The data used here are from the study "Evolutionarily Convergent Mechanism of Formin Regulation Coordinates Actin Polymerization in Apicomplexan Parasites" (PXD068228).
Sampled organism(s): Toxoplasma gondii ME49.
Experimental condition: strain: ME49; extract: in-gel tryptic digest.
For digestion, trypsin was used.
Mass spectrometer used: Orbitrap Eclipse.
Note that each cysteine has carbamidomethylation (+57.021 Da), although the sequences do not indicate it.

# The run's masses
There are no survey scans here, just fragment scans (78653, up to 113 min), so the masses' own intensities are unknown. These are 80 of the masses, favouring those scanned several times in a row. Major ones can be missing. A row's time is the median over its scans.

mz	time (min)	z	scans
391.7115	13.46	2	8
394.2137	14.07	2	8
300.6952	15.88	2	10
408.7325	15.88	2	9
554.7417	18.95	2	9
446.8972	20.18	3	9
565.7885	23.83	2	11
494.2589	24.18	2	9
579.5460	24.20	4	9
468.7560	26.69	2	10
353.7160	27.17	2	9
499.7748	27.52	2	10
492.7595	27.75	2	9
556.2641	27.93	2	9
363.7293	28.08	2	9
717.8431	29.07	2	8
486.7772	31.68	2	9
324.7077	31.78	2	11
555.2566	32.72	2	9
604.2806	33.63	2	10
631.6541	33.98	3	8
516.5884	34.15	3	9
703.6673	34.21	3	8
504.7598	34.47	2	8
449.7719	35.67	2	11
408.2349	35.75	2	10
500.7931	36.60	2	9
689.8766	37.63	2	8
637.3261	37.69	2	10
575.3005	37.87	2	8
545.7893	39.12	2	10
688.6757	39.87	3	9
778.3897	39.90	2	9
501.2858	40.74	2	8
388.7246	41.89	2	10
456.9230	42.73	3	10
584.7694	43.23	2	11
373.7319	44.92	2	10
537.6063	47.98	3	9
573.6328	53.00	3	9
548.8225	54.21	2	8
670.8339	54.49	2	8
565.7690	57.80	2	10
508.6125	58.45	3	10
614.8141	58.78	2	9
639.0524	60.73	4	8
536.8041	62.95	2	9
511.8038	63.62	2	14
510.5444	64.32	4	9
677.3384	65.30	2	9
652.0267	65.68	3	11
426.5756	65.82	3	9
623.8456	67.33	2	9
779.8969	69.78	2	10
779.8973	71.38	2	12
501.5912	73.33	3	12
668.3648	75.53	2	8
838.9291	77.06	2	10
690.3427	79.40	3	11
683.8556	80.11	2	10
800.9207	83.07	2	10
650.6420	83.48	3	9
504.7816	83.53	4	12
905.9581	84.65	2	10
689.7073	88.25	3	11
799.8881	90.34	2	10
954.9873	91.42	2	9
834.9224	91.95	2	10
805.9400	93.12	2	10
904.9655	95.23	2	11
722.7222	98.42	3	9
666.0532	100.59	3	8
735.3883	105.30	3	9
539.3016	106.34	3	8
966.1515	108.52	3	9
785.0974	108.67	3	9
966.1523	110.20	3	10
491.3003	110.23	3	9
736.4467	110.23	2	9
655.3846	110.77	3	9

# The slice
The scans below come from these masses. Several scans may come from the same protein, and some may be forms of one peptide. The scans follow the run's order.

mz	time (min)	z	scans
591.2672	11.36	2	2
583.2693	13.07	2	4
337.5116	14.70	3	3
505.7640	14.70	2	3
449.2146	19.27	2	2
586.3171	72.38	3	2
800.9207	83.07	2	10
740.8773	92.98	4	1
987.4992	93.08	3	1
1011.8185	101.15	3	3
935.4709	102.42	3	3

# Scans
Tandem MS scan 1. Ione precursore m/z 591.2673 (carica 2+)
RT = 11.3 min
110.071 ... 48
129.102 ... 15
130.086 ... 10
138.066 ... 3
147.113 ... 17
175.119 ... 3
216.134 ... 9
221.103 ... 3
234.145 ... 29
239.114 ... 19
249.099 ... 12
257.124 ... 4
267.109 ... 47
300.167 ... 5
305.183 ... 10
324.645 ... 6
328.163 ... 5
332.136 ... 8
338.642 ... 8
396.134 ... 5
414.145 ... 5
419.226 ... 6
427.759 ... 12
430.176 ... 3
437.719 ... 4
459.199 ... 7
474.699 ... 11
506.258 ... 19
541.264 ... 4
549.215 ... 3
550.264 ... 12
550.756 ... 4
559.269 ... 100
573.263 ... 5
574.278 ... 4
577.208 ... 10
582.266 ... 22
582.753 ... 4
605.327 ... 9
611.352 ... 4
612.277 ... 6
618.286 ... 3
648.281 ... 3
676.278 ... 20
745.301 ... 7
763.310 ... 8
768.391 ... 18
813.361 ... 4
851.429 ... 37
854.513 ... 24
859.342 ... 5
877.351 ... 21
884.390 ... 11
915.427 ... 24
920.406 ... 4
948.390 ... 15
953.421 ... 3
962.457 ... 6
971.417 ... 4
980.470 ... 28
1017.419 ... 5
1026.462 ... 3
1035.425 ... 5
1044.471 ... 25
Top hit: HEM[Oxidation]YVSNASK
Reliability: 0.99
From: Uncharacterized protein (TGME49_217680, S8EUV4)
Explained peaks:
110.071 ... 48 [imm H]
129.102 ... 15 [y1-H2O+]
130.086 ... 10 [y1-NH3+]
138.066 ... 3 [unknown]
147.113 ... 17 [y1+]
175.119 ... 3 [unknown]
216.134 ... 9 [y2-H2O+]
221.103 ... 3 [unknown]
234.145 ... 29 [y2+]
239.114 ... 19 [a2+]
249.099 ... 12 [b2-H2O+]
257.124 ... 4 [unknown]
267.109 ... 47 [b2+]
300.167 ... 5 [unknown]
305.183 ... 10 [y3+]
324.645 ... 6 [unknown]
328.163 ... 5 [unknown]
332.136 ... 8 [unknown]
338.642 ... 8 [b5++]
396.134 ... 5 [b3-H2O+]
414.145 ... 5 [b3+]
419.226 ... 6 [y4+]
427.759 ... 12 [unknown]
430.176 ... 3 [b7-H2O++]
437.719 ... 4 [unknown]
459.199 ... 7 [unknown]
474.699 ... 11 [b8++]
506.258 ... 19 [y5+]
541.264 ... 4 [unknown]
549.215 ... 3 [a4+]
550.264 ... 12 [unknown]
550.756 ... 4 [unknown]
559.269 ... 100 [precursor-CH4SO++]
573.263 ... 5 [unknown]
574.278 ... 4 [unknown]
577.208 ... 10 [b4+]
582.266 ... 22 [precursor-H2O++]
582.753 ... 4 [precursor-NH3++]
605.327 ... 9 [y6+]
611.352 ... 4 [unknown]
612.277 ... 6 [b5-CH4SO+]
618.286 ... 3 [unknown]
648.281 ... 3 [a5+]
676.278 ... 20 [b5+]
745.301 ... 7 [b6-H2O+]
763.310 ... 8 [b6+]
768.391 ... 18 [y7+]
813.361 ... 4 [unknown]
851.429 ... 37 [y8-CH4SO+]
854.513 ... 24 [unknown]
859.342 ... 5 [b7-H2O+]
877.351 ... 21 [b7+]
884.390 ... 11 [b8-CH4SO+]
915.427 ... 24 [y8+]
920.406 ... 4 [unknown]
948.390 ... 15 [b8+]
953.421 ... 3 [unknown]
962.457 ... 6 [unknown]
971.417 ... 4 [unknown]
980.470 ... 28 [y9-CH4SO+]
1017.419 ... 5 [b9-H2O+]
1026.462 ... 3 [y9-H2O+]
1035.425 ... 5 [b9+]
1044.471 ... 25 [y9+]

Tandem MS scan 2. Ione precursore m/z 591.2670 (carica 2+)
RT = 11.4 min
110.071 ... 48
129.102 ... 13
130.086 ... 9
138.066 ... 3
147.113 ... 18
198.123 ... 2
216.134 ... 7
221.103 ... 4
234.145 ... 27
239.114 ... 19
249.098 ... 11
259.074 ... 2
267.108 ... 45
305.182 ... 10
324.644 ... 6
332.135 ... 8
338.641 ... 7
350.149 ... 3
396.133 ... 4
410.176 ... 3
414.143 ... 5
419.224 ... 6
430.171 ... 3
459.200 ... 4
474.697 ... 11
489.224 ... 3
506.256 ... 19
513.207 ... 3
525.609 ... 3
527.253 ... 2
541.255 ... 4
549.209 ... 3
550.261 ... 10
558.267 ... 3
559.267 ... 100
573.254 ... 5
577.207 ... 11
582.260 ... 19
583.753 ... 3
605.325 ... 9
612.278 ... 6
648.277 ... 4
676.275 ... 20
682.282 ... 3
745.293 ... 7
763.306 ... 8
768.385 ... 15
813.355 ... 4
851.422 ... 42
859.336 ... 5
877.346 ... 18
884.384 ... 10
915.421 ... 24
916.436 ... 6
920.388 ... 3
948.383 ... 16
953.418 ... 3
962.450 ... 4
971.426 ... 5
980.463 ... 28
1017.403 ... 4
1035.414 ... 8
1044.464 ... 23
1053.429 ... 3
The same precursor as scan 1 and at about the same time. Recurring here: that scan's y2+, y3+, y4+, y5+, y6+, y7+, y8+ and y9+.
Top hit: HEM[Oxidation]YVSNASK
Reliability: 0.99
From: Uncharacterized protein (TGME49_217680, S8EUV4)
Explained peaks:
110.071 ... 48 [imm H]
129.102 ... 13 [y1-H2O+]
130.086 ... 9 [y1-NH3+]
138.066 ... 3 [unknown]
147.113 ... 18 [y1+]
198.123 ... 2 [unknown]
216.134 ... 7 [y2-H2O+]
221.103 ... 4 [unknown]
234.145 ... 27 [y2+]
239.114 ... 19 [a2+]
249.098 ... 11 [b2-H2O+]
259.074 ... 2 [unknown]
267.108 ... 45 [b2+]
305.182 ... 10 [y3+]
324.644 ... 6 [unknown]
332.135 ... 8 [unknown]
338.641 ... 7 [b5++]
350.149 ... 3 [unknown]
396.133 ... 4 [b3-H2O+]
410.176 ... 3 [int M[Oxidation]YV]
414.143 ... 5 [b3+]
419.224 ... 6 [y4+]
430.171 ... 3 [b7-H2O++]
459.200 ... 4 [unknown]
474.697 ... 11 [b8++]
489.224 ... 3 [y5-NH3+]
506.256 ... 19 [y5+]
513.207 ... 3 [b4-CH4SO+]
525.609 ... 3 [unknown]
527.253 ... 2 [unknown]
541.255 ... 4 [unknown]
549.209 ... 3 [a4+]
550.261 ... 10 [unknown]
558.267 ... 3 [unknown]
559.267 ... 100 [precursor-CH4SO++]
573.254 ... 5 [unknown]
577.207 ... 11 [b4+]
582.260 ... 19 [precursor-H2O++]
583.753 ... 3 [unknown]
605.325 ... 9 [y6+]
612.278 ... 6 [b5-CH4SO+]
648.277 ... 4 [a5+]
676.275 ... 20 [b5+]
682.282 ... 3 [unknown]
745.293 ... 7 [b6-H2O+]
763.306 ... 8 [b6+]
768.385 ... 15 [y7+]
813.355 ... 4 [b7-CH4SO+]
851.422 ... 42 [y8-CH4SO+]
859.336 ... 5 [b7-H2O+]
877.346 ... 18 [b7+]
884.384 ... 10 [b8-CH4SO+]
915.421 ... 24 [y8+]
916.436 ... 6 [unknown]
920.388 ... 3 [a8+]
948.383 ... 16 [b8+]
953.418 ... 3 [unknown]
962.450 ... 4 [unknown]
971.426 ... 5 [b9-CH4SO+]
980.463 ... 28 [y9-CH4SO+]
1017.403 ... 4 [b9-H2O+]
1035.414 ... 8 [b9+]
1044.464 ... 23 [y9+]
1053.429 ... 3 [unknown]

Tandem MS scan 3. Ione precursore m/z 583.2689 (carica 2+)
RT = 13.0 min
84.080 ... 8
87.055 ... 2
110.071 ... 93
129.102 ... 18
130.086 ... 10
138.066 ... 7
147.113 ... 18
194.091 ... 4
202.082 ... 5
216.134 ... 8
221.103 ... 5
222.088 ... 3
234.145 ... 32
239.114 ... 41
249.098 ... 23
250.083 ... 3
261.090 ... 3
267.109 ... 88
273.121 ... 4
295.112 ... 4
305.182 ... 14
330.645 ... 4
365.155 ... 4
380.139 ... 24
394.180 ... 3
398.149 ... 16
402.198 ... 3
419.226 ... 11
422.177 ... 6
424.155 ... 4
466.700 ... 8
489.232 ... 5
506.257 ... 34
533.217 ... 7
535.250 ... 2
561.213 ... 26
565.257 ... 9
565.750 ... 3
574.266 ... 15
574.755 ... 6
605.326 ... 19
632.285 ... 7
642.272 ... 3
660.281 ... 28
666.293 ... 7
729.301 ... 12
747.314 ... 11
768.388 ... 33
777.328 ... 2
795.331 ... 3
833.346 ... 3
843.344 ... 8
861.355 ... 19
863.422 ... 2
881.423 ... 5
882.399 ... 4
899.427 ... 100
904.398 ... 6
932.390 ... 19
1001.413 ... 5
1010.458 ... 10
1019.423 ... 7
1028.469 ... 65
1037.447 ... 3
Relative to scan 2, the neutral mass is about 16.00 Da lighter. Shared peaks include scan 2's b2+, y1+, y2+, y3+, y4+, y5+, y6+ and y7+. Moved by the same mass, divided by the ion's charge: that scan's b3+ to 398.15, b4+ to 561.21, b5+ to 660.28, b5++ to 330.65, b6+ to 747.31.
Top hit: HEMYVSNASK
Reliability: 0.99
From: Uncharacterized protein (TGME49_217680, S8EUV4)
Explained peaks:
84.080 ... 8 [imm K-NH3]
87.055 ... 2 [imm N]
110.071 ... 93 [imm H]
129.102 ... 18 [y1-H2O+]
130.086 ... 10 [y1-NH3+]
138.066 ... 7 [unknown]
147.113 ... 18 [y1+]
194.091 ... 4 [unknown]
202.082 ... 5 [int SN]
216.134 ... 8 [y2-H2O+]
221.103 ... 5 [unknown]
222.088 ... 3 [unknown]
234.145 ... 32 [y2+]
239.114 ... 41 [a2+]
249.098 ... 23 [b2-H2O+]
250.083 ... 3 [unknown]
261.090 ... 3 [int EM]
267.109 ... 88 [b2+]
273.121 ... 4 [int SNA]
295.112 ... 4 [int MY]
305.182 ... 14 [y3+]
330.645 ... 4 [b5++]
365.155 ... 4 [b6-H2O++]
380.139 ... 24 [b3-H2O+]
394.180 ... 3 [int MYV]
398.149 ... 16 [b3+]
402.198 ... 3 [y4-NH3+]
419.226 ... 11 [y4+]
422.177 ... 6 [b7-H2O++]
424.155 ... 4 [int EMY]
466.700 ... 8 [b8++]
489.232 ... 5 [y5-NH3+]
506.257 ... 34 [y5+]
533.217 ... 7 [a4+]
535.250 ... 2 [unknown]
561.213 ... 26 [b4+]
565.257 ... 9 [unknown]
565.750 ... 3 [unknown]
574.266 ... 15 [precursor-H2O++]
574.755 ... 6 [precursor-NH3++]
605.326 ... 19 [y6+]
632.285 ... 7 [a5+]
642.272 ... 3 [b5-H2O+]
660.281 ... 28 [b5+]
666.293 ... 7 [unknown]
729.301 ... 12 [b6-H2O+]
747.314 ... 11 [b6+]
768.388 ... 33 [y7+]
777.328 ... 2 [unknown]
795.331 ... 3 [unknown]
833.346 ... 3 [unknown]
843.344 ... 8 [b7-H2O+]
861.355 ... 19 [b7+]
863.422 ... 2 [unknown]
881.423 ... 5 [y8-H2O+]
882.399 ... 4 [y8-NH3+]
899.427 ... 100 [y8+]
904.398 ... 6 [a8+]
932.390 ... 19 [b8+]
1001.413 ... 5 [b9-H2O+]
1010.458 ... 10 [y9-H2O+]
1019.423 ... 7 [b9+]
1028.469 ... 65 [y9+]
1037.447 ... 3 [unknown]

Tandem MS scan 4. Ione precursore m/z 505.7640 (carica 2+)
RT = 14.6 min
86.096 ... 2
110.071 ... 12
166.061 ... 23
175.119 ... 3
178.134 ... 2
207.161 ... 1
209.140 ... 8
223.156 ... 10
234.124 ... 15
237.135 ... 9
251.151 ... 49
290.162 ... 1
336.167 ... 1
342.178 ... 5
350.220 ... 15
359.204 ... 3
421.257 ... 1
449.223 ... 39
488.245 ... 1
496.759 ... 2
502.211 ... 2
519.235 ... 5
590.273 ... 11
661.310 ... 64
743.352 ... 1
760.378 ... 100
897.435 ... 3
Top hit: IHVAACPSR
Reliability: 0.99
From: Uncharacterized protein (TGME49_217680, S8EUV4)
Explained peaks:
86.096 ... 2 [imm L/I]
110.071 ... 12 [imm H]
166.061 ... 23 [unknown]
175.119 ... 3 [y1+]
178.134 ... 2 [unknown]
207.161 ... 1 [unknown]
209.140 ... 8 [int HV-CO]
223.156 ... 10 [a2+]
234.124 ... 15 [unknown]
237.135 ... 9 [int HV]
251.151 ... 49 [b2+]
290.162 ... 1 [unknown]
336.167 ... 1 [unknown]
342.178 ... 5 [y3-NH3+]
350.220 ... 15 [b3+]
359.204 ... 3 [y3+]
421.257 ... 1 [b4+]
449.223 ... 39 [y8++]
488.245 ... 1 [unknown]
496.759 ... 2 [precursor-H2O++]
502.211 ... 2 [y4-NH3+]
519.235 ... 5 [y4+]
590.273 ... 11 [y5+]
661.310 ... 64 [y6+]
743.352 ... 1 [y7-NH3+]
760.378 ... 100 [y7+]
897.435 ... 3 [y8+]

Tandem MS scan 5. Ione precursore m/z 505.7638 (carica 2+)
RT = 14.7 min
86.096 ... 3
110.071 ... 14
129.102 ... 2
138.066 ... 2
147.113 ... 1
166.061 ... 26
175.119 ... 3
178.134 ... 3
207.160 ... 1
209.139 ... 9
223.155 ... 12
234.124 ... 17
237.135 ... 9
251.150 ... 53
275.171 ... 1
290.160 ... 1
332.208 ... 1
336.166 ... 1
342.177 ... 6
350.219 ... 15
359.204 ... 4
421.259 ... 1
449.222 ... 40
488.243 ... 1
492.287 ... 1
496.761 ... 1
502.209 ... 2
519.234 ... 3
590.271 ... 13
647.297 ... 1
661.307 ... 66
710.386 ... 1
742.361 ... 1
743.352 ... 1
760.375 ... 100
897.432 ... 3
Same precursor as scan 4 and at about the same time. Shared peaks include scan 4's y1+, y3+, y4+, y5+, y6+, y7+, y8+ and y8++.
Top hit: IHVAACPSR
Reliability: 0.99
From: Uncharacterized protein (TGME49_217680, S8EUV4)
Explained peaks:
86.096 ... 3 [imm L/I]
110.071 ... 14 [imm H]
129.102 ... 2 [unknown]
138.066 ... 2 [unknown]
147.113 ... 1 [unknown]
166.061 ... 26 [unknown]
175.119 ... 3 [y1+]
178.134 ... 3 [unknown]
207.160 ... 1 [unknown]
209.139 ... 9 [int HV-CO]
223.155 ... 12 [a2+]
234.124 ... 17 [unknown]
237.135 ... 9 [int HV]
251.150 ... 53 [b2+]
275.171 ... 1 [unknown]
290.160 ... 1 [unknown]
332.208 ... 1 [b3-H2O+]
336.166 ... 1 [unknown]
342.177 ... 6 [y3-NH3+]
350.219 ... 15 [b3+]
359.204 ... 4 [y3+]
421.259 ... 1 [b4+]
449.222 ... 40 [y8++]
488.243 ... 1 [unknown]
492.287 ... 1 [unknown]
496.761 ... 1 [precursor-H2O++]
502.209 ... 2 [y4-NH3+]
519.234 ... 3 [y4+]
590.271 ... 13 [y5+]
647.297 ... 1 [unknown]
661.307 ... 66 [y6+]
710.386 ... 1 [unknown]
742.361 ... 1 [y7-H2O+]
743.352 ... 1 [y7-NH3+]
760.375 ... 100 [y7+]
897.432 ... 3 [y8+]

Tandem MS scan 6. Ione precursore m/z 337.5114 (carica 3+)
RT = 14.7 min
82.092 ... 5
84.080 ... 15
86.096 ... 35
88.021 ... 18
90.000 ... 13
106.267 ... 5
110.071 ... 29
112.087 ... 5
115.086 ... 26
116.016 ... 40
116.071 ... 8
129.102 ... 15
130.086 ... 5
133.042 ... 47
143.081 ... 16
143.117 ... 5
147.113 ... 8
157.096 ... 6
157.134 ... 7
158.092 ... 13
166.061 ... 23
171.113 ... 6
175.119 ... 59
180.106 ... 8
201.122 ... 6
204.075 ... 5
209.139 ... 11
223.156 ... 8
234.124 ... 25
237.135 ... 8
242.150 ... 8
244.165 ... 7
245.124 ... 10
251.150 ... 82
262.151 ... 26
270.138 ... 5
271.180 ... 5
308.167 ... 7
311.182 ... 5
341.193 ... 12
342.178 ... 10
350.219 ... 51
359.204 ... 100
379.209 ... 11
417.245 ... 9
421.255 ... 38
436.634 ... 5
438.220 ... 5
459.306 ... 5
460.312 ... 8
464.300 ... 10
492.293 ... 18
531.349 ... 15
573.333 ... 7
The same neutral mass as scan 5, in a different charge state and at about the same time. The peaks in common include that scan's b2+, b3+, b4+, y1+ and y3+.
Top hit: IHVAACPSR
Reliability: 0.99
From: Uncharacterized protein (TGME49_217680, S8EUV4)
Explained peaks:
82.092 ... 5 [unknown]
84.080 ... 15 [unknown]
86.096 ... 35 [imm L/I]
88.021 ... 18 [unknown]
90.000 ... 13 [unknown]
106.267 ... 5 [unknown]
110.071 ... 29 [imm H]
112.087 ... 5 [imm R-NH3]
115.086 ... 26 [int AA-CO]
116.016 ... 40 [unknown]
116.071 ... 8 [unknown]
129.102 ... 15 [unknown]
130.086 ... 5 [unknown]
133.042 ... 47 [imm C(cam)]
143.081 ... 16 [int AA]
143.117 ... 5 [int VA-CO]
147.113 ... 8 [unknown]
157.096 ... 6 [unknown]
157.134 ... 7 [unknown]
158.092 ... 13 [y1-NH3+]
166.061 ... 23 [unknown]
171.113 ... 6 [int VA]
175.119 ... 59 [y1+]
180.106 ... 8 [y3++]
201.122 ... 6 [unknown]
204.075 ... 5 [unknown]
209.139 ... 11 [int HV-CO]
223.156 ... 8 [a2+]
234.124 ... 25 [unknown]
237.135 ... 8 [int HV]
242.150 ... 8 [int VAA]
244.165 ... 7 [unknown]
245.124 ... 10 [y2-NH3+]
251.150 ... 82 [b2+]
262.151 ... 26 [y2+]
270.138 ... 5 [unknown]
271.180 ... 5 [unknown]
308.167 ... 7 [unknown]
311.182 ... 5 [unknown]
341.193 ... 12 [y3-H2O+]
342.178 ... 10 [y3-NH3+]
350.219 ... 51 [b3+]
359.204 ... 100 [y3+]
379.209 ... 11 [int HVAA]
417.245 ... 9 [unknown]
421.255 ... 38 [b4+]
436.634 ... 5 [unknown]
438.220 ... 5 [unknown]
459.306 ... 5 [unknown]
460.312 ... 8 [unknown]
464.300 ... 10 [a5+]
492.293 ... 18 [b5+]
531.349 ... 15 [unknown]
573.333 ... 7 [unknown]

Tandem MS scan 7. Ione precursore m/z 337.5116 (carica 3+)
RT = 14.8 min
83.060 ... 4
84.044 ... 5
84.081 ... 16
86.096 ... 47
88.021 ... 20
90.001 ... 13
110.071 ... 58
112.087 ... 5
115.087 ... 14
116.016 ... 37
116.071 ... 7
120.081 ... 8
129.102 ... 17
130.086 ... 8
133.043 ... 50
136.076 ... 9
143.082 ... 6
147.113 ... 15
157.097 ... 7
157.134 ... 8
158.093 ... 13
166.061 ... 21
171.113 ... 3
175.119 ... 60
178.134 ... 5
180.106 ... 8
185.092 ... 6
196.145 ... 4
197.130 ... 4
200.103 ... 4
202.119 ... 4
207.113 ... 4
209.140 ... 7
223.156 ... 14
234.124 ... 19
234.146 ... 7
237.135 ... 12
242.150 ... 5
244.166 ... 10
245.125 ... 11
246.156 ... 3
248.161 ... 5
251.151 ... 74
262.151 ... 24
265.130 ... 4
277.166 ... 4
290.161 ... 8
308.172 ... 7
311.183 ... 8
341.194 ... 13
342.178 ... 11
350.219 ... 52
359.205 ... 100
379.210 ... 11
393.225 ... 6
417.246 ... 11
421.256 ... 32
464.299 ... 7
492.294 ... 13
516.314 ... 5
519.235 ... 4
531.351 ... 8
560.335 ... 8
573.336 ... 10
The same neutral mass as scan 5, at another charge and at about the same time. Shared peaks include scan 5's b2+, b3+, b4+, y1+, y3+ and y4+.
Top hit: IHVAACPSR
Reliability: 0.99
From: Uncharacterized protein (TGME49_217680, S8EUV4)
Explained peaks:
83.060 ... 4 [unknown]
84.044 ... 5 [unknown]
84.081 ... 16 [unknown]
86.096 ... 47 [imm L/I]
88.021 ... 20 [unknown]
90.001 ... 13 [unknown]
110.071 ... 58 [imm H]
112.087 ... 5 [imm R-NH3]
115.087 ... 14 [int AA-CO]
116.016 ... 37 [unknown]
116.071 ... 7 [unknown]
120.081 ... 8 [unknown]
129.102 ... 17 [unknown]
130.086 ... 8 [unknown]
133.043 ... 50 [imm C(cam)]
136.076 ... 9 [unknown]
143.082 ... 6 [int AA]
147.113 ... 15 [unknown]
157.097 ... 7 [int PS-CO]
157.134 ... 8 [unknown]
158.093 ... 13 [y1-NH3+]
166.061 ... 21 [unknown]
171.113 ... 3 [int VA]
175.119 ... 60 [y1+]
178.134 ... 5 [unknown]
180.106 ... 8 [y3++]
185.092 ... 6 [int PS]
196.145 ... 4 [unknown]
197.130 ... 4 [unknown]
200.103 ... 4 [unknown]
202.119 ... 4 [unknown]
207.113 ... 4 [unknown]
209.140 ... 7 [int HV-CO]
223.156 ... 14 [a2+]
234.124 ... 19 [unknown]
234.146 ... 7 [unknown]
237.135 ... 12 [int HV]
242.150 ... 5 [int VAA]
244.166 ... 10 [unknown]
245.125 ... 11 [y2-NH3+]
246.156 ... 3 [unknown]
248.161 ... 5 [unknown]
251.151 ... 74 [b2+]
262.151 ... 24 [y2+]
265.130 ... 4 [unknown]
277.166 ... 4 [unknown]
290.161 ... 8 [unknown]
308.172 ... 7 [int HVA]
311.183 ... 8 [unknown]
341.194 ... 13 [y3-H2O+]
342.178 ... 11 [y3-NH3+]
350.219 ... 52 [b3+]
359.205 ... 100 [y3+]
379.210 ... 11 [int HVAA]
393.225 ... 6 [unknown]
417.246 ... 11 [unknown]
421.256 ... 32 [b4+]
464.299 ... 7 [a5+]
492.294 ... 13 [b5+]
516.314 ... 5 [unknown]
519.235 ... 4 [y4+]
531.351 ... 8 [unknown]
560.335 ... 8 [unknown]
573.336 ... 10 [unknown]

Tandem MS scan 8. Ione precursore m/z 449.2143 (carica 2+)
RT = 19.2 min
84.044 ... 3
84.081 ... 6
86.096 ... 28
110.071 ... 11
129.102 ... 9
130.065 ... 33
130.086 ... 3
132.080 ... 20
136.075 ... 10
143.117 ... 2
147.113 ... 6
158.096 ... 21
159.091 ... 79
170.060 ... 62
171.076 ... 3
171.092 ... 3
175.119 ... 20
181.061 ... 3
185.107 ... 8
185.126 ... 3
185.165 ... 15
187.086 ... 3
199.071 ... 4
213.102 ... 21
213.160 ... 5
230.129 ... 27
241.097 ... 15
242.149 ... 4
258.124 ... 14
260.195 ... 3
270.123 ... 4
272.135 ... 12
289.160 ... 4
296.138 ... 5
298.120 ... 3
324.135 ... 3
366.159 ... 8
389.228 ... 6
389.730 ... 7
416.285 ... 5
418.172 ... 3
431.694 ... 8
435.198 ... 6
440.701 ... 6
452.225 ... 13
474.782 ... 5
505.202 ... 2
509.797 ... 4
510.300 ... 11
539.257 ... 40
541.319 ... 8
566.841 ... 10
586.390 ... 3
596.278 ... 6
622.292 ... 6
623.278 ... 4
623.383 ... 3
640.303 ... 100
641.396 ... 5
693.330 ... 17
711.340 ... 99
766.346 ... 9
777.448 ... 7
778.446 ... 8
Top hit: WATSYNR
Reliability: 0.99
From: Uncharacterized protein (TGME49_217680, S8EUV4)
Explained peaks:
84.044 ... 3 [unknown]
84.081 ... 6 [unknown]
86.096 ... 28 [unknown]
110.071 ... 11 [unknown]
129.102 ... 9 [unknown]
130.065 ... 33 [unknown]
130.086 ... 3 [unknown]
132.080 ... 20 [unknown]
136.075 ... 10 [imm Y]
143.117 ... 2 [unknown]
147.113 ... 6 [unknown]
158.096 ... 21 [unknown]
159.091 ... 79 [imm W]
170.060 ... 62 [unknown]
171.076 ... 3 [unknown]
171.092 ... 3 [unknown]
175.119 ... 20 [y1+]
181.061 ... 3 [unknown]
185.107 ... 8 [unknown]
185.126 ... 3 [unknown]
185.165 ... 15 [unknown]
187.086 ... 3 [unknown]
199.071 ... 4 [unknown]
213.102 ... 21 [unknown]
213.160 ... 5 [unknown]
230.129 ... 27 [a2+]
241.097 ... 15 [unknown]
242.149 ... 4 [unknown]
258.124 ... 14 [b2+]
260.195 ... 3 [unknown]
270.123 ... 4 [unknown]
272.135 ... 12 [y2-NH3+]
289.160 ... 4 [y2+]
296.138 ... 5 [unknown]
298.120 ... 3 [unknown]
324.135 ... 3 [unknown]
366.159 ... 8 [unknown]
389.228 ... 6 [unknown]
389.730 ... 7 [unknown]
416.285 ... 5 [unknown]
418.172 ... 3 [unknown]
431.694 ... 8 [unknown]
435.198 ... 6 [y3-NH3+]
440.701 ... 6 [precursor-NH3++]
452.225 ... 13 [y3+]
474.782 ... 5 [unknown]
505.202 ... 2 [unknown]
509.797 ... 4 [unknown]
510.300 ... 11 [unknown]
539.257 ... 40 [y4+]
541.319 ... 8 [unknown]
566.841 ... 10 [unknown]
586.390 ... 3 [unknown]
596.278 ... 6 [unknown]
622.292 ... 6 [y5-H2O+]
623.278 ... 4 [y5-NH3+]
623.383 ... 3 [unknown]
640.303 ... 100 [y5+]
641.396 ... 5 [unknown]
693.330 ... 17 [y6-H2O+]
711.340 ... 99 [y6+]
766.346 ... 9 [unknown]
777.448 ... 7 [unknown]
778.446 ... 8 [unknown]

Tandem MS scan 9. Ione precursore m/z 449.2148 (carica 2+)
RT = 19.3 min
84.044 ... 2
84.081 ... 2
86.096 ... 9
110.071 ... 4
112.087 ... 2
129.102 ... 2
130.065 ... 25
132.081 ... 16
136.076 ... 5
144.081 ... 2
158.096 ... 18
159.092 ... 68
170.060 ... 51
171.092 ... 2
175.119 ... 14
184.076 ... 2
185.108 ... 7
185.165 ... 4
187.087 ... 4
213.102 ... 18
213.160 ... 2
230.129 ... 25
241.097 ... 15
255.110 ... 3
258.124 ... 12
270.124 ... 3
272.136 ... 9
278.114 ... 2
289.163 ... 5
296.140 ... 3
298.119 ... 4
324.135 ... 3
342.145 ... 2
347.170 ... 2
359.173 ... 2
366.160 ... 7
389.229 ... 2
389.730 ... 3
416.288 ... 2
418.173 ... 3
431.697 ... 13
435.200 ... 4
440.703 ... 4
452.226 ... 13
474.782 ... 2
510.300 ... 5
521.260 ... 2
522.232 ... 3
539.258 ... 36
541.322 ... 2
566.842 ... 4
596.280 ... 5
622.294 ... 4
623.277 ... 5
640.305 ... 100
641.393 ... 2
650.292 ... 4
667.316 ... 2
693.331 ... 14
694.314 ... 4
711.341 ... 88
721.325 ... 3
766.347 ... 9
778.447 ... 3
Same precursor as scan 8 and at about the same time. The peaks in common include that scan's b2+, y1+, y2+, y3+, y4+, y5+ and y6+.
Top hit: WATSYNR
Reliability: 0.99
From: Uncharacterized protein (TGME49_217680, S8EUV4)
Explained peaks:
84.044 ... 2 [unknown]
84.081 ... 2 [unknown]
86.096 ... 9 [unknown]
110.071 ... 4 [unknown]
112.087 ... 2 [imm R-NH3]
129.102 ... 2 [unknown]
130.065 ... 25 [unknown]
132.081 ... 16 [unknown]
136.076 ... 5 [imm Y]
144.081 ... 2 [unknown]
158.096 ... 18 [unknown]
159.092 ... 68 [imm W]
170.060 ... 51 [unknown]
171.092 ... 2 [unknown]
175.119 ... 14 [y1+]
184.076 ... 2 [unknown]
185.108 ... 7 [unknown]
185.165 ... 4 [unknown]
187.087 ... 4 [unknown]
213.102 ... 18 [unknown]
213.160 ... 2 [unknown]
230.129 ... 25 [a2+]
241.097 ... 15 [unknown]
255.110 ... 3 [unknown]
258.124 ... 12 [b2+]
270.124 ... 3 [unknown]
272.136 ... 9 [y2-NH3+]
278.114 ... 2 [int YN]
289.163 ... 5 [y2+]
296.140 ... 3 [unknown]
298.119 ... 4 [unknown]
324.135 ... 3 [unknown]
342.145 ... 2 [unknown]
347.170 ... 2 [y6-H2O++]
359.173 ... 2 [b3+]
366.160 ... 7 [unknown]
389.229 ... 2 [unknown]
389.730 ... 3 [unknown]
416.288 ... 2 [unknown]
418.173 ... 3 [unknown]
431.697 ... 13 [unknown]
435.200 ... 4 [y3-NH3+]
440.703 ... 4 [precursor-NH3++]
452.226 ... 13 [y3+]
474.782 ... 2 [unknown]
510.300 ... 5 [unknown]
521.260 ... 2 [unknown]
522.232 ... 3 [y4-NH3+]
539.258 ... 36 [y4+]
541.322 ... 2 [unknown]
566.842 ... 4 [unknown]
596.280 ... 5 [unknown]
622.294 ... 4 [y5-H2O+]
623.277 ... 5 [y5-NH3+]
640.305 ... 100 [y5+]
641.393 ... 2 [unknown]
650.292 ... 4 [unknown]
667.316 ... 2 [unknown]
693.331 ... 14 [y6-H2O+]
694.314 ... 4 [y6-NH3+]
711.341 ... 88 [y6+]
721.325 ... 3 [unknown]
766.347 ... 9 [unknown]
778.447 ... 3 [unknown]

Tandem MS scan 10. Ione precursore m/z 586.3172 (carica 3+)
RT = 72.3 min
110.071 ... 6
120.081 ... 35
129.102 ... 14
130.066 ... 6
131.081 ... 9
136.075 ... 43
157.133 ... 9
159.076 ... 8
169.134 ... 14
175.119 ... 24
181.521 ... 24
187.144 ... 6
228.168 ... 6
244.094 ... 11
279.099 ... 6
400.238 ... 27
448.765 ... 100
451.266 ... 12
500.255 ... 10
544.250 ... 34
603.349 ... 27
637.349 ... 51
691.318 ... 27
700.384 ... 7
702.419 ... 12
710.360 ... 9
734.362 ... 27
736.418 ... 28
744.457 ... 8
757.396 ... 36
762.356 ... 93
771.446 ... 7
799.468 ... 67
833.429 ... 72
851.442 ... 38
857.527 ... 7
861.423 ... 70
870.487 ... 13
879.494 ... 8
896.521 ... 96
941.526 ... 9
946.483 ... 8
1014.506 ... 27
Top hit: RGSNEFAVPPVSVLER
Reliability: 0.99
From: Uncharacterized protein (TGME49_217680, S8EUV4)
Explained peaks:
110.071 ... 6 [unknown]
120.081 ... 35 [imm F]
129.102 ... 14 [unknown]
130.066 ... 6 [unknown]
131.081 ... 9 [unknown]
136.075 ... 43 [unknown]
157.133 ... 9 [unknown]
159.076 ... 8 [unknown]
169.134 ... 14 [unknown]
175.119 ... 24 [y1+]
181.521 ... 24 [unknown]
187.144 ... 6 [unknown]
228.168 ... 6 [unknown]
244.094 ... 11 [int NE]
279.099 ... 6 [unknown]
400.238 ... 27 [y7++]
448.765 ... 100 [y8++]
451.266 ... 12 [unknown]
500.255 ... 10 [unknown]
544.250 ... 34 [b5+]
603.349 ... 27 [y5+]
637.349 ... 51 [unknown]
691.318 ... 27 [b6+]
700.384 ... 7 [unknown]
702.419 ... 12 [y6+]
710.360 ... 9 [unknown]
734.362 ... 27 [a7+]
736.418 ... 28 [unknown]
744.457 ... 8 [unknown]
757.396 ... 36 [unknown]
762.356 ... 93 [b7+]
771.446 ... 7 [unknown]
799.468 ... 67 [y7+]
833.429 ... 72 [a8+]
851.442 ... 38 [unknown]
857.527 ... 7 [unknown]
861.423 ... 70 [b8+]
870.487 ... 13 [unknown]
879.494 ... 8 [y8-NH3+]
896.521 ... 96 [y8+]
941.526 ... 9 [unknown]
946.483 ... 8 [unknown]
1014.506 ... 27 [unknown]

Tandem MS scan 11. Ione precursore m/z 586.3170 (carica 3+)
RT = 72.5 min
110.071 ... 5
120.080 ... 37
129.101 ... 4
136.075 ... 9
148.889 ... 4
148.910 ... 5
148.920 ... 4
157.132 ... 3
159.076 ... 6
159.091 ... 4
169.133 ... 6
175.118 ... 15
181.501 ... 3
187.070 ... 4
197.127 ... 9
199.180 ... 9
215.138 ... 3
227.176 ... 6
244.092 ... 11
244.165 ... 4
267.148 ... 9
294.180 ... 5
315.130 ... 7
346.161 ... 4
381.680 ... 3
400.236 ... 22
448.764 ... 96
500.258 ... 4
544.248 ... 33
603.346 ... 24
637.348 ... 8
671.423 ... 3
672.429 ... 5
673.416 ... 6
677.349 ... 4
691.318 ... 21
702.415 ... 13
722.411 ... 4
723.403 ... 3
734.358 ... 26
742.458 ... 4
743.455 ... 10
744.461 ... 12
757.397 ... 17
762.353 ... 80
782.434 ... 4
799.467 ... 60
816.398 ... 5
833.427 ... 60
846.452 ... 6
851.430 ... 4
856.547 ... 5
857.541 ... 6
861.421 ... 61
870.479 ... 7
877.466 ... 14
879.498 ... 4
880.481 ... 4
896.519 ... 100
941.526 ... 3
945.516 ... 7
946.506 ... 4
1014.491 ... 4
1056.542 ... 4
Same precursor as scan 10 and at about the same time. Shared peaks include that scan's b8+, y1+, y5+, y6+, y7+, y7++, y8+ and y8++.
Top hit: RGSNEFAVPPVSVLER
Reliability: 0.99
From: Uncharacterized protein (TGME49_217680, S8EUV4)
Explained peaks:
110.071 ... 5 [unknown]
120.080 ... 37 [imm F]
129.101 ... 4 [unknown]
136.075 ... 9 [unknown]
148.889 ... 4 [unknown]
148.910 ... 5 [unknown]
148.920 ... 4 [unknown]
157.132 ... 3 [unknown]
159.076 ... 6 [unknown]
159.091 ... 4 [unknown]
169.133 ... 6 [int VP-CO]
175.118 ... 15 [y1+]
181.501 ... 3 [unknown]
187.070 ... 4 [unknown]
197.127 ... 9 [int VP]
199.180 ... 9 [unknown]
215.138 ... 3 [unknown]
227.176 ... 6 [unknown]
244.092 ... 11 [int NE]
244.165 ... 4 [unknown]
267.148 ... 9 [unknown]
294.180 ... 5 [int VPP]
315.130 ... 7 [unknown]
346.161 ... 4 [b6++]
381.680 ... 3 [b7++]
400.236 ... 22 [y7++]
448.764 ... 96 [y8++]
500.258 ... 4 [unknown]
544.248 ... 33 [b5+]
603.346 ... 24 [y5+]
637.348 ... 8 [unknown]
671.423 ... 3 [unknown]
672.429 ... 5 [unknown]
673.416 ... 6 [unknown]
677.349 ... 4 [unknown]
691.318 ... 21 [b6+]
702.415 ... 13 [y6+]
722.411 ... 4 [unknown]
723.403 ... 3 [unknown]
734.358 ... 26 [a7+]
742.458 ... 4 [unknown]
743.455 ... 10 [unknown]
744.461 ... 12 [unknown]
757.397 ... 17 [unknown]
762.353 ... 80 [b7+]
782.434 ... 4 [y7-NH3+]
799.467 ... 60 [y7+]
816.398 ... 5 [unknown]
833.427 ... 60 [a8+]
846.452 ... 6 [unknown]
851.430 ... 4 [unknown]
856.547 ... 5 [unknown]
857.541 ... 6 [unknown]
861.421 ... 61 [b8+]
870.479 ... 7 [unknown]
877.466 ... 14 [unknown]
879.498 ... 4 [y8-NH3+]
880.481 ... 4 [unknown]
896.519 ... 100 [y8+]
941.526 ... 3 [unknown]
945.516 ... 7 [unknown]
946.506 ... 4 [unknown]
1014.491 ... 4 [unknown]
1056.542 ... 4 [unknown]

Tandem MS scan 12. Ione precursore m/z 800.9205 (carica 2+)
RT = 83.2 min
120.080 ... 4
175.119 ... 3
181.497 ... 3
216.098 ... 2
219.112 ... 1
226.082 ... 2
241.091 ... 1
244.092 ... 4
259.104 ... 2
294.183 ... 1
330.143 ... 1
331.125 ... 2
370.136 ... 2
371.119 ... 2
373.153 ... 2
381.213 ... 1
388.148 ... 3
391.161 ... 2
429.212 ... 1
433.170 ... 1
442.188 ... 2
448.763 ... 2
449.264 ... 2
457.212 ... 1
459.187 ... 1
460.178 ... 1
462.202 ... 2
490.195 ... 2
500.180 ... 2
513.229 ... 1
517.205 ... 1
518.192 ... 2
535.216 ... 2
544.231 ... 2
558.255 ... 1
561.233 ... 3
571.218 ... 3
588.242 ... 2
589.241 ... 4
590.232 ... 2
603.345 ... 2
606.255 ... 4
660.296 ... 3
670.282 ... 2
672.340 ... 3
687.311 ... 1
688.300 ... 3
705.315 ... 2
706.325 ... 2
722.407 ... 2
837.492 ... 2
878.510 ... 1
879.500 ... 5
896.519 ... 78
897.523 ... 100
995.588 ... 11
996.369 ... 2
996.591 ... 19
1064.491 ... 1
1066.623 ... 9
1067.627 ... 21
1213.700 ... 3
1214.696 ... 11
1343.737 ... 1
Relative to scan 11, the neutral mass is about 156.10 Da lighter. Recurring here: that scan's y1+, y5+, y8+ and y8++. Moved by the same mass: that scan's b5+ to 388.15 (b4+ here), b6+ to 535.22 (b5+ here), b7+ to 606.26 (b6+ here), b8+ to 705.32 (b7+ here).
Top hit: GSNEFAVPPVSVLER
Reliability: 0.99
From: Uncharacterized protein (TGME49_217680, S8EUV4)
Explained peaks:
120.080 ... 4 [imm F]
175.119 ... 3 [y1+]
181.497 ... 3 [unknown]
216.098 ... 2 [unknown]
219.112 ... 1 [unknown]
226.082 ... 2 [unknown]
241.091 ... 1 [b3-H2O+]
244.092 ... 4 [unknown]
259.104 ... 2 [b3+]
294.183 ... 1 [int VPP]
330.143 ... 1 [unknown]
331.125 ... 2 [int SNE]
370.136 ... 2 [b4-H2O+]
371.119 ... 2 [b4-NH3+]
373.153 ... 2 [int NEF-H2O]
381.213 ... 1 [int PPVS]
388.148 ... 3 [b4+]
391.161 ... 2 [int NEF]
429.212 ... 1 [unknown]
433.170 ... 1 [unknown]
442.188 ... 2 [unknown]
448.763 ... 2 [y8++]
449.264 ... 2 [unknown]
457.212 ... 1 [unknown]
459.187 ... 1 [unknown]
460.178 ... 1 [unknown]
462.202 ... 2 [int NEFA]
490.195 ... 2 [unknown]
500.180 ... 2 [unknown]
513.229 ... 1 [unknown]
517.205 ... 1 [b5-H2O+]
518.192 ... 2 [b5-NH3+]
535.216 ... 2 [b5+]
544.231 ... 2 [unknown]
558.255 ... 1 [unknown]
561.233 ... 3 [unknown]
571.218 ... 3 [unknown]
588.242 ... 2 [b6-H2O+]
589.241 ... 4 [unknown]
590.232 ... 2 [unknown]
603.345 ... 2 [y5+]
606.255 ... 4 [b6+]
660.296 ... 3 [unknown]
670.282 ... 2 [unknown]
672.340 ... 3 [unknown]
687.311 ... 1 [b7-H2O+]
688.300 ... 3 [b7-NH3+]
705.315 ... 2 [b7+]
706.325 ... 2 [unknown]
722.407 ... 2 [unknown]
837.492 ... 2 [unknown]
878.510 ... 1 [y8-H2O+]
879.500 ... 5 [y8-NH3+]
896.519 ... 78 [y8+]
897.523 ... 100 [unknown]
995.588 ... 11 [y9+]
996.369 ... 2 [unknown]
996.591 ... 19 [unknown]
1064.491 ... 1 [unknown]
1066.623 ... 9 [y10+]
1067.627 ... 21 [unknown]
1213.700 ... 3 [y11+]
1214.696 ... 11 [unknown]
1343.737 ... 1 [unknown]

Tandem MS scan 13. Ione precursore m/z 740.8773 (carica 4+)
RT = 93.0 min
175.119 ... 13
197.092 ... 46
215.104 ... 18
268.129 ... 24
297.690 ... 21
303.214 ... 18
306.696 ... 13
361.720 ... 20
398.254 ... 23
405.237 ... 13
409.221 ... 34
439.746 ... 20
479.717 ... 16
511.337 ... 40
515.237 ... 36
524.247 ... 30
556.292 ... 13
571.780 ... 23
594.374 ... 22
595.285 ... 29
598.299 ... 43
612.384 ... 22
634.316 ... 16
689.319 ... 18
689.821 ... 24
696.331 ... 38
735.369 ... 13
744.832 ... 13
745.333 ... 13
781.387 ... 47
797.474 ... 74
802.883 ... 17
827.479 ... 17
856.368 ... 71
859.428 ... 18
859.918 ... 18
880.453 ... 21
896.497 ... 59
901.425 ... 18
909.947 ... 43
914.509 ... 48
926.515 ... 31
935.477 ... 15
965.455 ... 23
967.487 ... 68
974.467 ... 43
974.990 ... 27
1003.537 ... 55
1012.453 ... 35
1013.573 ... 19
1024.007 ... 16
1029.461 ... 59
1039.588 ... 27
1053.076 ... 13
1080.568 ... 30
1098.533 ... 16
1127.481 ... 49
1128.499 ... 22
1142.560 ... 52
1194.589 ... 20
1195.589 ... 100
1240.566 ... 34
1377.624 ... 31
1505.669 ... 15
Top hit: RLQLTQSSVETLVQHLDGVCTADFSR
Reliability: 0.99
From: Uncharacterized protein (TGME49_217680, S8EUV4)
Explained peaks:
175.119 ... 13 [y1+]
197.092 ... 46 [unknown]
215.104 ... 18 [unknown]
268.129 ... 24 [unknown]
297.690 ... 21 [b5-H2O++]
303.214 ... 18 [unknown]
306.696 ... 13 [b5++]
361.720 ... 20 [b6-H2O++]
398.254 ... 23 [b3+]
405.237 ... 13 [b7-H2O++]
409.221 ... 34 [y3+]
439.746 ... 20 [unknown]
479.717 ... 16 [unknown]
511.337 ... 40 [b4+]
515.237 ... 36 [unknown]
524.247 ... 30 [y4+]
556.292 ... 13 [unknown]
571.780 ... 23 [unknown]
594.374 ... 22 [b5-H2O+]
595.285 ... 29 [y5+]
598.299 ... 43 [unknown]
612.384 ... 22 [b5+]
634.316 ... 16 [unknown]
689.319 ... 18 [y12++]
689.821 ... 24 [y12++ isotope]
696.331 ... 38 [y6+]
735.369 ... 13 [unknown]
744.832 ... 13 [y13-NH3++]
745.333 ... 13 [y13-NH3++ isotope]
781.387 ... 47 [unknown]
797.474 ... 74 [unknown]
802.883 ... 17 [y14++]
827.479 ... 17 [b7+]
856.368 ... 71 [y7+]
859.428 ... 18 [y15++]
859.918 ... 18 [unknown]
880.453 ... 21 [unknown]
896.497 ... 59 [b8-H2O+]
901.425 ... 18 [y16-NH3++]
909.947 ... 43 [y16++]
914.509 ... 48 [b8+]
926.515 ... 31 [unknown]
935.477 ... 15 [y25+++]
965.455 ... 23 [y17-H2O++]
967.487 ... 68 [unknown]
974.467 ... 43 [y17++]
974.990 ... 27 [unknown]
1003.537 ... 55 [b18++]
1012.453 ... 35 [y9+]
1013.573 ... 19 [b9+]
1024.007 ... 16 [y18++]
1029.461 ... 59 [unknown]
1039.588 ... 27 [unknown]
1053.076 ... 13 [b19++]
1080.568 ... 30 [unknown]
1098.533 ... 16 [unknown]
1127.481 ... 49 [y10+]
1128.499 ... 22 [unknown]
1142.560 ... 52 [unknown]
1194.589 ... 20 [unknown]
1195.589 ... 100 [unknown]
1240.566 ... 34 [y11+]
1377.624 ... 31 [y12+]
1505.669 ... 15 [y13+]
Probably mixed in: LRPCDVCGALLSVFDTDKR (3+, m/z 741.37): y2+ 303.21, y5+ 634.32, y6+ 781.39, y7+ 880.45, y8+ 967.49, b9+ 1029.46, y9+ 1080.57

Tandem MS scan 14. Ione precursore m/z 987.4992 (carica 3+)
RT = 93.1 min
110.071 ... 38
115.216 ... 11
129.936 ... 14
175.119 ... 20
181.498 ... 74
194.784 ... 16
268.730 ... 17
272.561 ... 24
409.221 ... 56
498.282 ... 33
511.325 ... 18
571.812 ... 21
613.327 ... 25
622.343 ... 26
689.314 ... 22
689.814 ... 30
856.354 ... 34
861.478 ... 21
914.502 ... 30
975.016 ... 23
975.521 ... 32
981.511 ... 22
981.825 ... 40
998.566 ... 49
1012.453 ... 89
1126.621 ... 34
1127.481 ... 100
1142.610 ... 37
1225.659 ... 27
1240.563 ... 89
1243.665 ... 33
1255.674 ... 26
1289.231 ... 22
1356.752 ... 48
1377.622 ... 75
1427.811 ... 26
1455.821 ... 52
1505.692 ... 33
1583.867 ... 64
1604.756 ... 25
Same neutral mass as scan 13, at another charge and at about the same time. Shared peaks include scan 13's y3+, y7+, y9+, y10+, y11+, y12+, y12++ and y13+.
Top hit: RLQLTQSSVETLVQHLDGVCTADFSR
Reliability: 0.90
From: Uncharacterized protein (TGME49_217680, S8EUV4)
Explained peaks:
110.071 ... 38 [imm H]
115.216 ... 11 [unknown]
129.936 ... 14 [unknown]
175.119 ... 20 [y1+]
181.498 ... 74 [unknown]
194.784 ... 16 [unknown]
268.730 ... 17 [unknown]
272.561 ... 24 [unknown]
409.221 ... 56 [y3+]
498.282 ... 33 [b9-H2O++]
511.325 ... 18 [unknown]
571.812 ... 21 [b10++]
613.327 ... 25 [b11-H2O++]
622.343 ... 26 [b11++]
689.314 ... 22 [y12++]
689.814 ... 30 [y12++ isotope]
856.354 ... 34 [y7+]
861.478 ... 21 [unknown]
914.502 ... 30 [b8+]
975.016 ... 23 [b17++]
975.521 ... 32 [b17++ isotope]
981.511 ... 22 [precursor-H2O+++]
981.825 ... 40 [precursor-NH3+++]
998.566 ... 49 [unknown]
1012.453 ... 89 [y9+]
1126.621 ... 34 [unknown]
1127.481 ... 100 [y10+]
1142.610 ... 37 [b10+]
1225.659 ... 27 [b11-H2O+]
1240.563 ... 89 [y11+]
1243.665 ... 33 [b11+]
1255.674 ... 26 [unknown]
1289.231 ... 22 [unknown]
1356.752 ... 48 [b12+]
1377.622 ... 75 [y12+]
1427.811 ... 26 [unknown]
1455.821 ... 52 [b13+]
1505.692 ... 33 [y13+]
1583.867 ... 64 [b14+]
1604.756 ... 25 [y14+]

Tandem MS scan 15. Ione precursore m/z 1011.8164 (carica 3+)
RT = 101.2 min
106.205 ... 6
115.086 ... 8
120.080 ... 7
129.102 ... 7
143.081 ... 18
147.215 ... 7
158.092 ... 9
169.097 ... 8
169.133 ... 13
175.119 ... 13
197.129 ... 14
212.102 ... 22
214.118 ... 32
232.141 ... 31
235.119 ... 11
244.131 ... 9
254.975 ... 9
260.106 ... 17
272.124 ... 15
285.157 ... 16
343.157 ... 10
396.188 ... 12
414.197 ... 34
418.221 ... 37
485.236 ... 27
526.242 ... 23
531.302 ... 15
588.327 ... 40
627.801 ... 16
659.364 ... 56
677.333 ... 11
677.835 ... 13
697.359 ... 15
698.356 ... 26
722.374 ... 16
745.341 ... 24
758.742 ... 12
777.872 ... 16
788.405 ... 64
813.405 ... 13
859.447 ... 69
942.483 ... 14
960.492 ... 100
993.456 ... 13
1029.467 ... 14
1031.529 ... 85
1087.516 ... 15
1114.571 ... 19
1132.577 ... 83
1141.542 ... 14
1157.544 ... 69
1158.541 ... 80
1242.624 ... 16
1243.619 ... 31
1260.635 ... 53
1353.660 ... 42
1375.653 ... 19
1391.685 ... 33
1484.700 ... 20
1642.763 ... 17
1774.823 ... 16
Top hit: AAAAEAFPHYQPVMSAMQTATAEAGLWGR
Reliability: 0.99
From: Uncharacterized protein (TGME49_217680, S8EUV4)
Explained peaks:
106.205 ... 6 [unknown]
115.086 ... 8 [a2+]
120.080 ... 7 [imm F]
129.102 ... 7 [unknown]
143.081 ... 18 [b2+]
147.215 ... 7 [unknown]
158.092 ... 9 [y1-NH3+]
169.097 ... 8 [unknown]
169.133 ... 13 [int PV-CO]
175.119 ... 13 [y1+]
197.129 ... 14 [int PV]
212.102 ... 22 [unknown]
214.118 ... 32 [b3+]
232.141 ... 31 [y2+]
235.119 ... 11 [int PH]
244.131 ... 9 [int ATA]
254.975 ... 9 [unknown]
260.106 ... 17 [int MQ]
272.124 ... 15 [int AAE]
285.157 ... 16 [b4+]
343.157 ... 10 [unknown]
396.188 ... 12 [b5-H2O+]
414.197 ... 34 [b5+]
418.221 ... 37 [y3+]
485.236 ... 27 [b6+]
526.242 ... 23 [int PHYQ]
531.302 ... 15 [y4+]
588.327 ... 40 [y5+]
627.801 ... 16 [b12++]
659.364 ... 56 [y6+]
677.333 ... 11 [b13++]
677.835 ... 13 [b13++ isotope]
697.359 ... 15 [unknown]
698.356 ... 26 [unknown]
722.374 ... 16 [unknown]
745.341 ... 24 [unknown]
758.742 ... 12 [unknown]
777.872 ... 16 [unknown]
788.405 ... 64 [y7+]
813.405 ... 13 [unknown]
859.447 ... 69 [y8+]
942.483 ... 14 [y9-H2O+]
960.492 ... 100 [y9+]
993.456 ... 13 [b19-NH3++]
1029.467 ... 14 [unknown]
1031.529 ... 85 [y10+]
1087.516 ... 15 [unknown]
1114.571 ... 19 [y11-H2O+]
1132.577 ... 83 [y11+]
1141.542 ... 14 [unknown]
1157.544 ... 69 [b11+]
1158.541 ... 80 [b11+ isotope]
1242.624 ... 16 [y12-H2O+]
1243.619 ... 31 [y12-NH3+]
1260.635 ... 53 [y12+]
1353.660 ... 42 [b13+]
1375.653 ... 19 [unknown]
1391.685 ... 33 [y13+]
1484.700 ... 20 [b14+]
1642.763 ... 17 [b16+]
1774.823 ... 16 [unknown]

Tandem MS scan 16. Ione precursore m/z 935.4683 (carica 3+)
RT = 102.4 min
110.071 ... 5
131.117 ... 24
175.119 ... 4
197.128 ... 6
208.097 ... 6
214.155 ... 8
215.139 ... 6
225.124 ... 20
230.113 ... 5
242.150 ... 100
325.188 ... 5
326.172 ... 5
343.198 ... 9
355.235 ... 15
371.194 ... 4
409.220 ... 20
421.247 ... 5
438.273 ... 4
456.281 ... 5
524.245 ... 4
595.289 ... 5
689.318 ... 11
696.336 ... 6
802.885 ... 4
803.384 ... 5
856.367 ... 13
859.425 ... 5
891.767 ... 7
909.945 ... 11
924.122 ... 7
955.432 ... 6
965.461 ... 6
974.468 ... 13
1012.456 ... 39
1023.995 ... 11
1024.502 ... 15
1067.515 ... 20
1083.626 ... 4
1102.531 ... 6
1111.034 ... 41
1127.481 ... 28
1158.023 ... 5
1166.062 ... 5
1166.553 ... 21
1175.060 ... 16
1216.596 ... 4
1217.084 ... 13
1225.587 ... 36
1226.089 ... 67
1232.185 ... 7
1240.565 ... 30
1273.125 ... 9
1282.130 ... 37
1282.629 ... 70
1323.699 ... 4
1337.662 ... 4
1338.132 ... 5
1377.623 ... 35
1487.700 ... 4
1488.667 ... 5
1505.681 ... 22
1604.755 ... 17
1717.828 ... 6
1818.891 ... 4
Against scan 14, this peptide measures about 156.09 Da lighter. Recurring here: scan 14's y7+, y9+, y10+, y11+, y12+, y12++, y13+ and y14+.
Top hit: LQLTQSSVETLVQHLDGVCTADFSR
Reliability: 0.99
From: Uncharacterized protein (TGME49_217680, S8EUV4)
Explained peaks:
110.071 ... 5 [imm H]
131.117 ... 24 [unknown]
175.119 ... 4 [y1+]
197.128 ... 6 [int LT-H2O]
208.097 ... 6 [unknown]
214.155 ... 8 [a2+]
215.139 ... 6 [int LT]
225.124 ... 20 [b2-NH3+]
230.113 ... 5 [int TQ]
242.150 ... 100 [b2+]
325.188 ... 5 [int QLT-H2O]
326.172 ... 5 [unknown]
343.198 ... 9 [int QLT]
355.235 ... 15 [b3+]
371.194 ... 4 [unknown]
409.220 ... 20 [y3+]
421.247 ... 5 [unknown]
438.273 ... 4 [b4-H2O+]
456.281 ... 5 [b4+]
524.245 ... 4 [y4+]
595.289 ... 5 [y5+]
689.318 ... 11 [y12++]
696.336 ... 6 [y6+]
802.885 ... 4 [y14++]
803.384 ... 5 [y14++ isotope]
856.367 ... 13 [y7+]
859.425 ... 5 [y15++]
891.767 ... 7 [unknown]
909.945 ... 11 [y16++]
924.122 ... 7 [unknown]
955.432 ... 6 [y8+]
965.461 ... 6 [y17-H2O++]
974.468 ... 13 [y17++]
1012.456 ... 39 [y9+]
1023.995 ... 11 [y18++]
1024.502 ... 15 [y18++ isotope]
1067.515 ... 20 [y19++]
1083.626 ... 4 [unknown]
1102.531 ... 6 [y20-NH3++]
1111.034 ... 41 [y20++]
1127.481 ... 28 [y10+]
1158.023 ... 5 [unknown]
1166.062 ... 5 [y21-H2O++]
1166.553 ... 21 [y21-NH3++]
1175.060 ... 16 [y21++]
1216.596 ... 4 [y22-H2O++]
1217.084 ... 13 [y22-NH3++]
1225.587 ... 36 [y22++]
1226.089 ... 67 [y22++ isotope]
1232.185 ... 7 [unknown]
1240.565 ... 30 [y11+]
1273.125 ... 9 [y23-H2O++]
1282.130 ... 37 [y23++]
1282.629 ... 70 [y23++ isotope]
1323.699 ... 4 [unknown]
1337.662 ... 4 [y24-NH3++]
1338.132 ... 5 [unknown]
1377.623 ... 35 [y12+]
1487.700 ... 4 [unknown]
1488.667 ... 5 [y13-NH3+]
1505.681 ... 22 [y13+]
1604.755 ... 17 [y14+]
1717.828 ... 6 [y15+]
1818.891 ... 4 [y16+]

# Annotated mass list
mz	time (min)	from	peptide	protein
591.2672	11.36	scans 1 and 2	HEM[Oxidation]YVSNASK	Uncharacterized protein (S8EUV4)
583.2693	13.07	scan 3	HEMYVSNASK	Uncharacterized protein (S8EUV4)
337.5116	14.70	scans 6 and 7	IHVAACPSR	Uncharacterized protein (S8EUV4)
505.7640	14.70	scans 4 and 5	IHVAACPSR	Uncharacterized protein (S8EUV4)
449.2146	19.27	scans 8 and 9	WATSYNR	Uncharacterized protein (S8EUV4)
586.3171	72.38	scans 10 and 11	RGSNEFAVPPVSVLER	Uncharacterized protein (S8EUV4)
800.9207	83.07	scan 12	GSNEFAVPPVSVLER	Uncharacterized protein (S8EUV4)
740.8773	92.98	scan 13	RLQLTQSSVETLVQHLDGVCTADFSR	Uncharacterized protein (S8EUV4)
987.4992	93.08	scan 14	RLQLTQSSVETLVQHLDGVCTADFSR	Uncharacterized protein (S8EUV4)
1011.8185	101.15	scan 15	AAAAEAFPHYQPVMSAMQTATAEAGLWGR	Uncharacterized protein (S8EUV4)
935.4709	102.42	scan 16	LQLTQSSVETLVQHLDGVCTADFSR	Uncharacterized protein (S8EUV4)

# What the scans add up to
- Scans 1, 2, 3, 4, 5, 6, 7, 8, 9, 10, 11, 12, 13, 14, 15 and 16: 8 peptides of Uncharacterized protein (TGME49_217680, S8EUV4). These scans cover residues 1374-1399, 1451-1467, 1505-1513, 1515-1530 and 1567-1595 of its 2234 residues.